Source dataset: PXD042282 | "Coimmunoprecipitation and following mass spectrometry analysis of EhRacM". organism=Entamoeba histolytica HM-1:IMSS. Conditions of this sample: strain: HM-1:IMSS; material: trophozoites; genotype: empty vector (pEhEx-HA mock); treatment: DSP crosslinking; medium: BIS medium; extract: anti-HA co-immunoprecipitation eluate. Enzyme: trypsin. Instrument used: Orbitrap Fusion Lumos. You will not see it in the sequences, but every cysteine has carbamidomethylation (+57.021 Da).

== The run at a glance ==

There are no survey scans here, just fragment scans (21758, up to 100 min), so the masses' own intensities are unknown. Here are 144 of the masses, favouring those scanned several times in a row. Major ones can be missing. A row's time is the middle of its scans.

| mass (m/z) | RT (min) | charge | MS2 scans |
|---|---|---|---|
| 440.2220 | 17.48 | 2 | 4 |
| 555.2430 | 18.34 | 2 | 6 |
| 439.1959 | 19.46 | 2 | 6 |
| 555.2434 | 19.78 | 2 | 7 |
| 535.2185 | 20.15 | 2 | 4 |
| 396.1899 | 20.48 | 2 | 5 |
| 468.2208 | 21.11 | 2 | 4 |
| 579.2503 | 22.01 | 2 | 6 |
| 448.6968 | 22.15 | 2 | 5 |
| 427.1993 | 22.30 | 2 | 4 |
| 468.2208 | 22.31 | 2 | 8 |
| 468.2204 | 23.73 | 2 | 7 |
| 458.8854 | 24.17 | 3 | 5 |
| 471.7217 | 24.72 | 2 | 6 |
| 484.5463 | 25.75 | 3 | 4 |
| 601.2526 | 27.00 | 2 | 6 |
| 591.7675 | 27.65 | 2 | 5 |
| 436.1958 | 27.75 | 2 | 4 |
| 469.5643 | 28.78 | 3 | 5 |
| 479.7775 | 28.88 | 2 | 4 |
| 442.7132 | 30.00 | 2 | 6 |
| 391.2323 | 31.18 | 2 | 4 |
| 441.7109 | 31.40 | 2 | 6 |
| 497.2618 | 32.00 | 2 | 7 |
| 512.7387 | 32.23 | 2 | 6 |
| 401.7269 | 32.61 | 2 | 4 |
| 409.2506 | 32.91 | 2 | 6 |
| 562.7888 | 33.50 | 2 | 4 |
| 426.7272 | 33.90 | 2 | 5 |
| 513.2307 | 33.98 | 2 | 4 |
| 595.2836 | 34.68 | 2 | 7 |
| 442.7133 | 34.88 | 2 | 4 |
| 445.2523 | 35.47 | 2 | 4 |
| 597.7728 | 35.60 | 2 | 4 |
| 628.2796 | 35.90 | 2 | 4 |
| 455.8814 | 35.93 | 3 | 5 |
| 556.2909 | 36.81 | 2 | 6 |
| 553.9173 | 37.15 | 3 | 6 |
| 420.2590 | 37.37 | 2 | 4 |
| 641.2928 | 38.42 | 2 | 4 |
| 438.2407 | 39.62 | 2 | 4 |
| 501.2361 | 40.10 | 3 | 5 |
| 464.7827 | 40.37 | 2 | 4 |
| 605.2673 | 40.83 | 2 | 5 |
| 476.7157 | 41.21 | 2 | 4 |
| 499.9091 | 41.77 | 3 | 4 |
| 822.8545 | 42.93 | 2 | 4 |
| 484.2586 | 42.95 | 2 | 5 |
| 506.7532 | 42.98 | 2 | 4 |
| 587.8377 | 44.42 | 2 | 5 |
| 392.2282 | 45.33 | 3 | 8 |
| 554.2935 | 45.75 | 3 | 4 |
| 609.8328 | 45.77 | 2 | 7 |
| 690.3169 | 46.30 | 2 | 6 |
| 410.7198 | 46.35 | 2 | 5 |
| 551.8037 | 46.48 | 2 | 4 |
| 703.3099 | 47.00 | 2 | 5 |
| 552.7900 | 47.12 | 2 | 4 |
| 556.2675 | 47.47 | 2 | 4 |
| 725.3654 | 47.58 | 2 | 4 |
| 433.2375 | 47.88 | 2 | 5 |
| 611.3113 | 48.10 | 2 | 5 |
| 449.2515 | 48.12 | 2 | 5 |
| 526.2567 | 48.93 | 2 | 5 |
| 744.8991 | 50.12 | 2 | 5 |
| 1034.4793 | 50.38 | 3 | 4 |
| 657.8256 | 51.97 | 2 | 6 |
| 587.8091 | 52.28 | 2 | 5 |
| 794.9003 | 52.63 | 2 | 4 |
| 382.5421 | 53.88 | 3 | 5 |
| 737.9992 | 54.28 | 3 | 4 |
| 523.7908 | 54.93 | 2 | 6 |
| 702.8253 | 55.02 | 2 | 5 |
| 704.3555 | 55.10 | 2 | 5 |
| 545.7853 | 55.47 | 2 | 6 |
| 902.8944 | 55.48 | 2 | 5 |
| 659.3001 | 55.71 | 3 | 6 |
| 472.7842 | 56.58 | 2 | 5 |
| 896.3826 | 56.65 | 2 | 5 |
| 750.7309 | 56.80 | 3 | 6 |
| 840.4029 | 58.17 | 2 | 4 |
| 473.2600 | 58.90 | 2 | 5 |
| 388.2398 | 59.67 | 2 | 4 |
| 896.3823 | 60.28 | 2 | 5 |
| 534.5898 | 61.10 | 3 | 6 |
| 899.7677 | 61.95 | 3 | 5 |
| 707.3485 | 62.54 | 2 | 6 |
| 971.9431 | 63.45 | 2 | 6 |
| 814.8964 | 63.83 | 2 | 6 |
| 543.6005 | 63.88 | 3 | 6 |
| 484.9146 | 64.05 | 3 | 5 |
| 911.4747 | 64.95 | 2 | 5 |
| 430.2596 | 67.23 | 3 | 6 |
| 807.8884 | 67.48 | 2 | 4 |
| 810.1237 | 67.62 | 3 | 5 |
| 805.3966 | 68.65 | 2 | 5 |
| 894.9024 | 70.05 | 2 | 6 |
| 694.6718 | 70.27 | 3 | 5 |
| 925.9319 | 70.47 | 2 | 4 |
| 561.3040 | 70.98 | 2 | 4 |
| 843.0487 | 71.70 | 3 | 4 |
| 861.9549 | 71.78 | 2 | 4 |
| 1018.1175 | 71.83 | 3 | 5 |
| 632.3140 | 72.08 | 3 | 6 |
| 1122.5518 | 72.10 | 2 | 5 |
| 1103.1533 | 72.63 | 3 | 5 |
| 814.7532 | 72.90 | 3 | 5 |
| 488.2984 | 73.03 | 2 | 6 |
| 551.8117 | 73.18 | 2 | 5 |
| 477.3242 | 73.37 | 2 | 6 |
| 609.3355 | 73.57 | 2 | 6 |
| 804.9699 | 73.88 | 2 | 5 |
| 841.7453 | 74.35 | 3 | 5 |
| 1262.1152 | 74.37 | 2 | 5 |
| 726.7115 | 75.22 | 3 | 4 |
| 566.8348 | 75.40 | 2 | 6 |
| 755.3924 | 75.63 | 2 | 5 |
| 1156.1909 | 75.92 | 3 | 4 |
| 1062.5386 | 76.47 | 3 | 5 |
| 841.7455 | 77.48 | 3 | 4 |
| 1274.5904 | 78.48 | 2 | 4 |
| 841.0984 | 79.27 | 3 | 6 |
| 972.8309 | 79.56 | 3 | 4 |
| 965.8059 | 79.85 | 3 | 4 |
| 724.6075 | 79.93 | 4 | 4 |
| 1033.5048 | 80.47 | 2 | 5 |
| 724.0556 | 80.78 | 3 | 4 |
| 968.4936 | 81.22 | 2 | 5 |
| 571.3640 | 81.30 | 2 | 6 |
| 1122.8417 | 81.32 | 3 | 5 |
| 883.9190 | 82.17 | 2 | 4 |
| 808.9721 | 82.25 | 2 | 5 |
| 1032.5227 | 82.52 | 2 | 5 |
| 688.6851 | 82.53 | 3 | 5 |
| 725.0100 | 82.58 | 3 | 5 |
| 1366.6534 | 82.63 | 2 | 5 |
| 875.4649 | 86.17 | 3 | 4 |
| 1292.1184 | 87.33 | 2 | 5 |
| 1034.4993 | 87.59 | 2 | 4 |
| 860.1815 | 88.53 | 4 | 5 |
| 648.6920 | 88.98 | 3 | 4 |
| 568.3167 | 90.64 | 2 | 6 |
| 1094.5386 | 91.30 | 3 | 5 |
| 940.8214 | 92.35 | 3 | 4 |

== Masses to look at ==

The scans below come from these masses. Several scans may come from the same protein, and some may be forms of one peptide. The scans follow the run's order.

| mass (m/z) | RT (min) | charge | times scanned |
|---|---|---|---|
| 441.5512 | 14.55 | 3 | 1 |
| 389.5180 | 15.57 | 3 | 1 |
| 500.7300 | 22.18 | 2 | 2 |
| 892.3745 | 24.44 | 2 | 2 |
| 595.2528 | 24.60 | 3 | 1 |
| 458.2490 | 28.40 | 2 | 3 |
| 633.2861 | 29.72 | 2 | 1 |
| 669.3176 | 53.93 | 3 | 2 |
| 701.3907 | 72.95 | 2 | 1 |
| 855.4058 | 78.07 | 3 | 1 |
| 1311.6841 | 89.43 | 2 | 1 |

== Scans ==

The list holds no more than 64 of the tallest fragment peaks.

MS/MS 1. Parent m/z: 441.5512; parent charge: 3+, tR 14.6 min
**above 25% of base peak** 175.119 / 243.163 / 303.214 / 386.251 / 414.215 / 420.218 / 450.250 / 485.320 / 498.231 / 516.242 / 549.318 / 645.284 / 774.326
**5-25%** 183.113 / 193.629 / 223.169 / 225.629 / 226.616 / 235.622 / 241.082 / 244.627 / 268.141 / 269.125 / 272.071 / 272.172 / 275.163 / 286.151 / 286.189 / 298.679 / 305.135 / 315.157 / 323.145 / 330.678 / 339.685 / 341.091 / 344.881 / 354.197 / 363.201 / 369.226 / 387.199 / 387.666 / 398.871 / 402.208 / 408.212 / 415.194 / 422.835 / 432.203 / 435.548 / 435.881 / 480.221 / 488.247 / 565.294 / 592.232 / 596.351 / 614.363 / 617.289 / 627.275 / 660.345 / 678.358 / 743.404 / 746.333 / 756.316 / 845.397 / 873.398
Identified fragments:
- 175.119: y1
- 303.214: y2
- 450.250: y3
- 225.629: y3^2
- 549.318: y4
- 275.163: y4^2
- 678.358: y5
- 339.685: y5^2
- 286.151: b2
- 415.194: b3
- 516.242: b4
- 645.284: b5
- 323.145: b5^2
- 774.326: b6
- 387.666: b6^2
- 873.398: b7
- 286.189: y2-17
- 386.251: y3-64
- 193.629: y3-64^2
- 485.320: y4-64
- 243.163: y4-64^2
- 614.363: y5-64
- 660.345: y5-18
- 330.678: y5-18^2
- 743.404: y6-64
- 268.141: b2-18
- 269.125: b2-17
- 498.231: b4-18
- 627.275: b5-18
- 756.316: b6-18
- 387.199: a3
- 488.247: a4
- 617.289: a5
- 746.333: a6
- 845.397: a7
- 420.218: prec-64^3
- 435.548: prec-18^3
Proposed sequence: ERETEEVM(ox)KR, high

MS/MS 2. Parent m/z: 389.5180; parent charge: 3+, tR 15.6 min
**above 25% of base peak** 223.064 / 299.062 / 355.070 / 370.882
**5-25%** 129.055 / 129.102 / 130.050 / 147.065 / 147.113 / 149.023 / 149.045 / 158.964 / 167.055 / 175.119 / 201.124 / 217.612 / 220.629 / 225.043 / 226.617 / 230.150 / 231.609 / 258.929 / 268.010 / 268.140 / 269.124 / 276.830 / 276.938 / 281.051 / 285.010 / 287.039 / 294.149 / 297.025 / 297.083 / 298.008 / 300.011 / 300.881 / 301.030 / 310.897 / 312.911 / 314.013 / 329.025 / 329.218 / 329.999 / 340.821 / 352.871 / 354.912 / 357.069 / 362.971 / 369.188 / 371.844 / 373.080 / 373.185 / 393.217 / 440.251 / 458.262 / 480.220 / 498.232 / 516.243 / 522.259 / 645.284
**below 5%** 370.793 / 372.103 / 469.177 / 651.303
Relative to scan 1, this peptide measures about 156.10 Da lighter. Recurring here: scan 1's b4 and b5. Moved by the same mass: scan 1's y2 to 147.113 (y1 here), y3 to 294.149 (y2 here), y4 to 393.217 (y3 here), y5 to 522.259 (y4 here).
Identified fragments:
- 147.113: y1
- 294.149: y2
- 393.217: y3
- 522.259: y4
- 651.303: y5
- 516.243: b4
- 645.284: b5
- 129.102: y1-18
- 230.150: y2-64
- 329.218: y3-64
- 458.262: y4-64
- 268.140: b2-18
- 269.124: b2-17
- 498.232: b4-18
Proposed sequence: ERETEEVM(ox)K, fairly high

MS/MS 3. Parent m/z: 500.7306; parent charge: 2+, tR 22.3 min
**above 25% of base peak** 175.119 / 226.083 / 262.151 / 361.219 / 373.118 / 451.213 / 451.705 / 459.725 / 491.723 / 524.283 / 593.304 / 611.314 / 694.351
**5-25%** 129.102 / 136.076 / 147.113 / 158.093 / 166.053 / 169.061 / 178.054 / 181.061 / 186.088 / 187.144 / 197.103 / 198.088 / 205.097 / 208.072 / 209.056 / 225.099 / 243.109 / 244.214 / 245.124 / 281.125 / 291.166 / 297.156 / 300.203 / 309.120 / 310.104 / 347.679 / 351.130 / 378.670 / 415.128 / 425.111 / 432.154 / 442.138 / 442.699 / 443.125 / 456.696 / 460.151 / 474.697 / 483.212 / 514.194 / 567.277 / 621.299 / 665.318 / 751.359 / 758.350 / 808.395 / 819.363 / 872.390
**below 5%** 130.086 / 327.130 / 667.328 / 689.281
Identified fragments:
- 175.119: y1
- 262.151: y2
- 361.219: y3
- 524.283: y4
- 611.314: y5
- 758.350: y6
- 872.390: y7
- 243.109: b2
- 158.093: y1-17
- 245.124: y2-17
- 593.304: y5-18
- 297.156: y5-18^2
- 694.351: y6-64
- 808.395: y7-64
- 225.099: b2-18
- 226.083: b2-17
- 373.118: b3-17
- 460.151: b4-17
- 491.723: prec-18^2
- 136.076: immonium Y
Proposed sequence: QNM(ox)SYVSR, high

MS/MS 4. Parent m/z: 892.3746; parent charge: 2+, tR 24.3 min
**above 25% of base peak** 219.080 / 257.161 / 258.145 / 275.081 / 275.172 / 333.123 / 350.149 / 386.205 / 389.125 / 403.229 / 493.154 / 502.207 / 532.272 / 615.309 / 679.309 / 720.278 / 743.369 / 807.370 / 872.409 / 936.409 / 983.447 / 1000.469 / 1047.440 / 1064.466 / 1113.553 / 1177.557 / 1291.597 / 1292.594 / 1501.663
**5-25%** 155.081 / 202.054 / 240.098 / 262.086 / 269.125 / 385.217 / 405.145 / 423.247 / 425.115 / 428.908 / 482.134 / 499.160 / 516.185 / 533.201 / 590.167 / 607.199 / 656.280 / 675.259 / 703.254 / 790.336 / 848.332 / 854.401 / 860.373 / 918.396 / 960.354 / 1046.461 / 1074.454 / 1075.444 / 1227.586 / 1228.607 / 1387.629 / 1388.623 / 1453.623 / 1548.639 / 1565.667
Identified fragments:
- 275.172: y2
- 403.229: y3
- 532.272: y4
- 679.309: y5
- 807.370: y6
- 936.409: y7
- 1064.466: y8
- 1177.557: y9
- 1291.597: y10
- 1565.667: y12
- 219.080: b2
- 333.123: b3
- 493.154: b4
- 607.199: b5
- 720.278: b6
- 848.332: b7
- 257.161: y2-18
- 258.145: y2-17
- 385.217: y3-18
- 386.205: y3-17
- 615.309: y5-64
- 743.369: y6-64
- 790.336: y6-17
- 872.409: y7-64
- 918.396: y7-18
- 1000.469: y8-64
- 1046.461: y8-18
- 1047.440: y8-17
- 1113.553: y9-64
- 1387.629: y11-64
- 1501.663: y12-64
- 1548.639: y12-17
- 155.081: b2-64
- 269.125: b3-64
- 590.167: b5-17
- 656.280: b6-64
- 703.254: b6-17
- 960.354: b8-17
- 860.373: prec-64^2
- 262.086: M(ox)N internal
- 275.081: NC internal
- 389.125: NCN internal
- 405.145: EQM(ox) internal
- 502.207: NCNL internal
- 533.201: QEQM(ox) internal
- 1292.594: y10 13C
- 1388.623: y11-64 13C
Proposed sequence: AM(ox)NCNLQEQM(ox)EQQK, high

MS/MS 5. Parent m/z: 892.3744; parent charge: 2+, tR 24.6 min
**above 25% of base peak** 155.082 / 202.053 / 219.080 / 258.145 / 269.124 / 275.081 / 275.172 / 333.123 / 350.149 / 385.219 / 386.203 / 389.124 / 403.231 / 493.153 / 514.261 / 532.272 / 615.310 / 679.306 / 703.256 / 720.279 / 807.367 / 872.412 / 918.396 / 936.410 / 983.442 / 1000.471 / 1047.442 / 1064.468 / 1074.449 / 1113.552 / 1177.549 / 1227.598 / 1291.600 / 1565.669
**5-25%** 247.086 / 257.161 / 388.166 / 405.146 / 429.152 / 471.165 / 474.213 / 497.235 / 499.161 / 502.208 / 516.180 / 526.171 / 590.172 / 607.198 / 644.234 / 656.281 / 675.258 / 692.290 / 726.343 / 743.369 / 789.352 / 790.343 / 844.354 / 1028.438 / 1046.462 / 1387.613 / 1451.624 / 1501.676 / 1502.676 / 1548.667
Same precursor as scan 4 and at about the same time. The peaks in common include that scan's y4, y5, y6, y7, y8, y9, y10 and y12.
Identified fragments:
- 275.172: y2
- 403.231: y3
- 532.272: y4
- 679.306: y5
- 807.367: y6
- 936.410: y7
- 1064.468: y8
- 1177.549: y9
- 1291.600: y10
- 1451.624: y11
- 1565.669: y12
- 219.080: b2
- 333.123: b3
- 493.153: b4
- 607.198: b5
- 720.279: b6
- 257.161: y2-18
- 258.145: y2-17
- 385.219: y3-18
- 386.203: y3-17
- 514.261: y4-18
- 615.310: y5-64
- 743.369: y6-64
- 789.352: y6-18
- 790.343: y6-17
- 872.412: y7-64
- 918.396: y7-18
- 1000.471: y8-64
- 1046.462: y8-18
- 1047.442: y8-17
- 1113.552: y9-64
- 1227.598: y10-64
- 1501.676: y12-64
- 155.082: b2-64
- 269.124: b3-64
- 429.152: b4-64
- 590.172: b5-17
- 656.281: b6-64
- 703.256: b6-17
- 692.290: a6
- 247.086: NC-28 internal
- 275.081: NC internal
- 388.166: CNL internal
- 389.124: NCN internal
- 405.146: EQM(ox) internal
- 502.208: NCNL internal
- 1502.676: y12-64 13C
Proposed sequence: AM(ox)NCNLQEQM(ox)EQQK, high

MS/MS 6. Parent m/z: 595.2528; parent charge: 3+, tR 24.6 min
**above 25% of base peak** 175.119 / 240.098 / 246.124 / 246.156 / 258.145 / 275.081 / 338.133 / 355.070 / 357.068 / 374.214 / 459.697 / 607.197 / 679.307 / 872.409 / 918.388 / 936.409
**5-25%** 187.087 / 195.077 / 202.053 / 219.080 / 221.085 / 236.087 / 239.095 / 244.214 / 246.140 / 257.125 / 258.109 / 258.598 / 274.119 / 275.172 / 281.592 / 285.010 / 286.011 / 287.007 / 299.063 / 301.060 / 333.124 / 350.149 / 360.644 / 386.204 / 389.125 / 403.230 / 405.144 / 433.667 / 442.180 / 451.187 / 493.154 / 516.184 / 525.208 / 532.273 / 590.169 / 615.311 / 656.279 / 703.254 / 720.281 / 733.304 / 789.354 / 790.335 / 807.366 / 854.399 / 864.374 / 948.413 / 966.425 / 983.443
Same neutral mass as scan 4, at another charge and at about the same time. The peaks in common include that scan's b5, b6, y2, y3, y4, y5, y6 and y7.
Identified fragments:
- 275.172: y2
- 403.230: y3
- 532.273: y4
- 679.307: y5
- 807.366: y6
- 936.409: y7
- 219.080: b2
- 333.124: b3
- 493.154: b4
- 607.197: b5
- 720.281: b6
- 258.145: y2-17
- 386.204: y3-17
- 615.311: y5-64
- 789.354: y6-18
- 790.335: y6-17
- 872.409: y7-64
- 590.169: b5-17
- 656.279: b6-64
- 703.254: b6-17
- 389.125: NCN internal
- 405.144: EQM(ox) internal
Proposed sequence: AM(ox)NCNLQEQM(ox)EQQK, high

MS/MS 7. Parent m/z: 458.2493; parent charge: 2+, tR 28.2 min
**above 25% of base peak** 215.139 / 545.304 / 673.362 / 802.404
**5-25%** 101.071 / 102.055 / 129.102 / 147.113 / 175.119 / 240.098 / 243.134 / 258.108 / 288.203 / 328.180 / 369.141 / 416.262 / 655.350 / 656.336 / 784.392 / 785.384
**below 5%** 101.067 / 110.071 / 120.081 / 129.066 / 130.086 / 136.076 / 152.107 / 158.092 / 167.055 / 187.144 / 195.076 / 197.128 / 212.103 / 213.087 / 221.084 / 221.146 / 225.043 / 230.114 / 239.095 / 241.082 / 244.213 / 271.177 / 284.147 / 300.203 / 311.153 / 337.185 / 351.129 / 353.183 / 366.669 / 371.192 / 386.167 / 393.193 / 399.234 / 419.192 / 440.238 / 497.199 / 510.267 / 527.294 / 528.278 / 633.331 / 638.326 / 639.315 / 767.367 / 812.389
Identified fragments:
- 175.119: y1
- 288.203: y2
- 416.262: y3
- 545.304: y4
- 673.362: y5
- 337.185: y5^2
- 802.404: y6
- 243.134: b2
- 371.192: b3
- 158.092: y1-17
- 271.177: y2-17
- 399.234: y3-17
- 527.294: y4-18
- 528.278: y4-17
- 655.350: y5-18
- 656.336: y5-17
- 328.180: y5-18^2
- 784.392: y6-18
- 785.384: y6-17
- 393.193: y6-17^2
- 353.183: b3-18
- 215.139: a2
- 230.114: EQ-28 internal
- 240.098: EQ-18 internal
- 258.108: EQ internal
- 386.167: QEQ internal
- 101.071: immonium Q
- 102.055: immonium E
Proposed sequence: LEQEQLR, high

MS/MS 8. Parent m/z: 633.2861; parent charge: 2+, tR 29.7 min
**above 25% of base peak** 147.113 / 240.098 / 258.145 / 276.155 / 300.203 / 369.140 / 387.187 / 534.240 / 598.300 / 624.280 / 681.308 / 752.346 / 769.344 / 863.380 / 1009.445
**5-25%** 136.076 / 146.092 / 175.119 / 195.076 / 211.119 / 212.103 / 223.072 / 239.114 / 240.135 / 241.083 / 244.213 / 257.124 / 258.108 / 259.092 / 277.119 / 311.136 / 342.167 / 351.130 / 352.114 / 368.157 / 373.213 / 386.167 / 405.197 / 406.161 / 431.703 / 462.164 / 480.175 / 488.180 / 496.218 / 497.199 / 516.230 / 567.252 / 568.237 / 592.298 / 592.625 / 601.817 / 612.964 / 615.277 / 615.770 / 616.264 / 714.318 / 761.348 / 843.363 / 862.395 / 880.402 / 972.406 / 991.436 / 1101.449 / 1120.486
Identified fragments:
- 147.113: y1
- 276.155: y2
- 405.197: y3
- 534.240: y4
- 681.308: y5
- 752.346: y6
- 880.402: y7
- 1009.445: y8
- 257.124: b2
- 386.167: b3
- 258.145: y2-18
- 387.187: y3-18
- 516.230: y4-18
- 862.395: y7-18
- 863.380: y7-17
- 431.703: y7-18^2
- 991.436: y8-18
- 1120.486: y9-17
- 239.114: b2-18
- 240.098: b2-17
- 368.157: b3-18
- 369.140: b3-17
- 496.218: b4-18
- 497.199: b4-17
- 567.252: b5-18
- 568.237: b5-17
- 714.318: b6-18
- 843.363: b7-18
- 972.406: b8-18
- 1101.449: b9-18
- 624.280: prec-18^2
- 241.083: EE-18 internal
- 258.108: QE internal
- 259.092: EE internal
- 277.119: FE internal
- 406.161: FEE internal
Proposed sequence: QQEQAFEEEK, high

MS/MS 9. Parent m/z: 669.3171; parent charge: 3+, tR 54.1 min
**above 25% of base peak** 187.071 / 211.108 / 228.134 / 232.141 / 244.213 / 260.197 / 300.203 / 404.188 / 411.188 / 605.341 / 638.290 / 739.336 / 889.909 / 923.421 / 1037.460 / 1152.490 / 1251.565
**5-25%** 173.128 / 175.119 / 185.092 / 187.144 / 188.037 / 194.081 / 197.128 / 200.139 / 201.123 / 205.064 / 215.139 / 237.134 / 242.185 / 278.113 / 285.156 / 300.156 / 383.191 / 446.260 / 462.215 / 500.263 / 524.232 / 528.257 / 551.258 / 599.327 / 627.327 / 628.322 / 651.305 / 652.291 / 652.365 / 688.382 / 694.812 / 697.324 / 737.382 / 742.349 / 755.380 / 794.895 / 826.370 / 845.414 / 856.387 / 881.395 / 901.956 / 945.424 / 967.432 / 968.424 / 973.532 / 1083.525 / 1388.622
Identified fragments:
- 175.119: y1
- 232.141: y2
- 404.188: y4
- 551.258: y5
- 638.290: y6
- 739.336: y7
- 826.370: y8
- 923.421: y9
- 462.215: y9^2
- 1037.460: y10
- 1152.490: y11
- 1251.565: y12
- 1388.622: y13
- 694.812: y13^2
- 889.909: y17^2
- 228.134: b2
- 285.156: b3
- 755.380: b7
- 1083.525: b10
- 742.349: y14-18^2
- 881.395: y17-17^2
- 945.424: y18-17^2
- 211.108: b2-17
- 200.139: a2
- 185.092: PS internal
- 237.134: HV internal
- 278.113: GYG internal
Proposed sequence: VQGYGLHVDNPSTSFGDGR, high

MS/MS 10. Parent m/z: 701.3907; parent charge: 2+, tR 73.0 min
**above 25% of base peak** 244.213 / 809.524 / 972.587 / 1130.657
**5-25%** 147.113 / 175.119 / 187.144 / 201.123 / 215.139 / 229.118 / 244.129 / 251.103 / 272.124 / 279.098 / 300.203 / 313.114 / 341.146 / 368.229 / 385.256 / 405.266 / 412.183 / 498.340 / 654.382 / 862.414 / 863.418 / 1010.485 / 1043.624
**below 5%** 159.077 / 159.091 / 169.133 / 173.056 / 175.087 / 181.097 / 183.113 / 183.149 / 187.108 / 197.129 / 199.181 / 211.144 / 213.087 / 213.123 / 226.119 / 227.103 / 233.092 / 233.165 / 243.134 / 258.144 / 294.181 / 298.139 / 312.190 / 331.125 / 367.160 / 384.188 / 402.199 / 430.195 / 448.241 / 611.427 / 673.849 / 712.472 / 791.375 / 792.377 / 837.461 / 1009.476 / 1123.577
Identified fragments:
- 175.119: y1
- 385.256: y3
- 498.340: y4
- 611.427: y5
- 712.472: y6
- 809.524: y7
- 405.266: y7^2
- 972.587: y8
- 1043.624: y9
- 1130.657: y10
- 173.056: b2
- 272.124: b3
- 430.195: b5
- 368.229: y3-17
- 341.146: b4-18
- 412.183: b5-18
- 244.129: a3
- 402.199: a5
- 159.077: SA internal
- 183.149: LP-28 internal
- 187.108: VS internal
- 187.144: TI-28 internal
- 197.129: TI-18 internal
- 211.144: LP internal
- 215.139: TI internal
- 258.144: VSA internal
- 294.181: PTI-18 internal
- 312.190: PTI internal
Proposed sequence: DGVSAYPTILPIR, high

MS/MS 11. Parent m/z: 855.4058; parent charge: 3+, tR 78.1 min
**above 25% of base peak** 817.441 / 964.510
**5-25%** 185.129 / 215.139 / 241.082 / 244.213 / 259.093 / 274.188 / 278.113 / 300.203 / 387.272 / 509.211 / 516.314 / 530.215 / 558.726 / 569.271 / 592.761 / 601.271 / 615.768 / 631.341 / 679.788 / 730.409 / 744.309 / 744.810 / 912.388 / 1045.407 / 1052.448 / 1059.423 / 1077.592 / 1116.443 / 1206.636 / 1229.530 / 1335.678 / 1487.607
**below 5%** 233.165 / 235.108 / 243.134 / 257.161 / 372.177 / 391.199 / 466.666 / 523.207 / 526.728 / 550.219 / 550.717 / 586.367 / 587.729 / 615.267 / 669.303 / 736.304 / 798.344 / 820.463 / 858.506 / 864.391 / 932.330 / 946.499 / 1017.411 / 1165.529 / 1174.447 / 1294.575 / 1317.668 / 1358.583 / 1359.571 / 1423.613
Identified fragments:
- 274.188: y2
- 387.272: y3
- 516.314: y4
- 631.341: y5
- 730.409: y6
- 817.441: y7
- 964.510: y8
- 1077.592: y9
- 1206.636: y10
- 1335.678: y11
- 185.129: b2
- 669.303: b6
- 798.344: b7
- 912.388: b8
- 1059.423: b9
- 530.215: b9^2
- 1116.443: b10
- 558.726: b10^2
- 1229.530: b11
- 615.267: b11^2
- 1358.583: b12
- 679.788: b12^2
- 1487.607: b13
- 744.309: b13^2
- 257.161: y2-17
- 946.499: y8-18
- 1317.668: y11-18
- 1052.448: b10-64
- 550.219: b10-17^2
- 1165.529: b11-64
- 1294.575: b12-64
- 1423.613: b13-64
- 215.139: IE-28 internal
- 235.108: FS internal
- 241.082: EE-18 internal
- 243.134: IE internal
- 259.093: EE internal
- 372.177: IEE internal
- 550.717: b10-17^2 13C
- 615.768: b11^2 13C
- 744.810: b13^2 13C
Proposed sequence: AIEM(ox)AHENM(ox)GIEELFSVDEIVR, high

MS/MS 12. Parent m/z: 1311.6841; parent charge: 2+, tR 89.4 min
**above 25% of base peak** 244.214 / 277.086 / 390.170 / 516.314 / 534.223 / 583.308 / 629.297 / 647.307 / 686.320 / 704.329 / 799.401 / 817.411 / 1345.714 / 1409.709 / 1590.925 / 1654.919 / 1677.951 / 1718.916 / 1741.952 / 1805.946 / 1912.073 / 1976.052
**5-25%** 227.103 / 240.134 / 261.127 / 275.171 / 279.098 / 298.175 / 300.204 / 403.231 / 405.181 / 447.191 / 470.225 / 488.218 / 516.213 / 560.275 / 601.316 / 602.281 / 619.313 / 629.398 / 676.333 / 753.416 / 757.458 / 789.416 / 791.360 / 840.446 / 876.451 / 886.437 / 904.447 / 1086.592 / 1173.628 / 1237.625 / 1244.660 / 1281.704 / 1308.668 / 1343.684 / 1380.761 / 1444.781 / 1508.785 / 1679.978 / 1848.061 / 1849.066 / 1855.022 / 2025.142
Identified fragments:
- 1308.668: y11
- 1508.785: y13
- 1718.916: y15
- 791.360: b7
- 904.447: b8
- 886.437: b8-18
Proposed sequence: MTTNITEIIPLSESNQLIIYSNK, very low

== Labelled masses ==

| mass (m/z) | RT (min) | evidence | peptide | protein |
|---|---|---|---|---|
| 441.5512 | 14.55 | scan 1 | ERETEEVM(ox)KR | Actinin-like protein, putative (C4LW82) |
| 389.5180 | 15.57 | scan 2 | ERETEEVM(ox)K | Actinin-like protein, putative (C4LW82) |
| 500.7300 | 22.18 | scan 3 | QNM(ox)SYVSR | Actinin-like protein, putative (C4LW82) |
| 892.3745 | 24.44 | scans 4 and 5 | AM(ox)NCNLQEQM(ox)EQQK | Actinin-like protein, putative (C4LW82) |
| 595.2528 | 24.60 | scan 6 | AM(ox)NCNLQEQM(ox)EQQK | Actinin-like protein, putative (C4LW82) |
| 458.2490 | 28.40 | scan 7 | LEQEQLR | Actinin-like protein, putative (C4LW82) |
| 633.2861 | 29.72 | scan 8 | QQEQAFEEEK | Actinin-like protein, putative (C4LW82) |
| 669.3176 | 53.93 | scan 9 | VQGYGLHVDNPSTSFGDGR | Actinin-like protein, putative (C4LW82) |
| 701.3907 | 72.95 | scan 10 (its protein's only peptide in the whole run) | DGVSAYPTILPIR | Thioredoxin, putative (C4M0E3) (rests on one peptide) |
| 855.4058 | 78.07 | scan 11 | AIEM(ox)AHENM(ox)GIEELFSVDEIVR | Actinin-like protein, putative (C4LW82) |
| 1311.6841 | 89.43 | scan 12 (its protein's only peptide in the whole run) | MTTNITEIIPLSESNQLIIYSNK (only a guess) | Uncharacterized protein (C4LZU9), if the peptide is right (rests on one peptide) |

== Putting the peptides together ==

- Scans 1, 2, 3, 4, 5, 6, 7, 8, 9 and 11: 8 peptides of Actinin-like protein, putative (EHI_155290, C4LW82). These scans cover residues 148-166, 196-217, 245-262, 276-285, 287-300 and 319-325 of its 500 residues.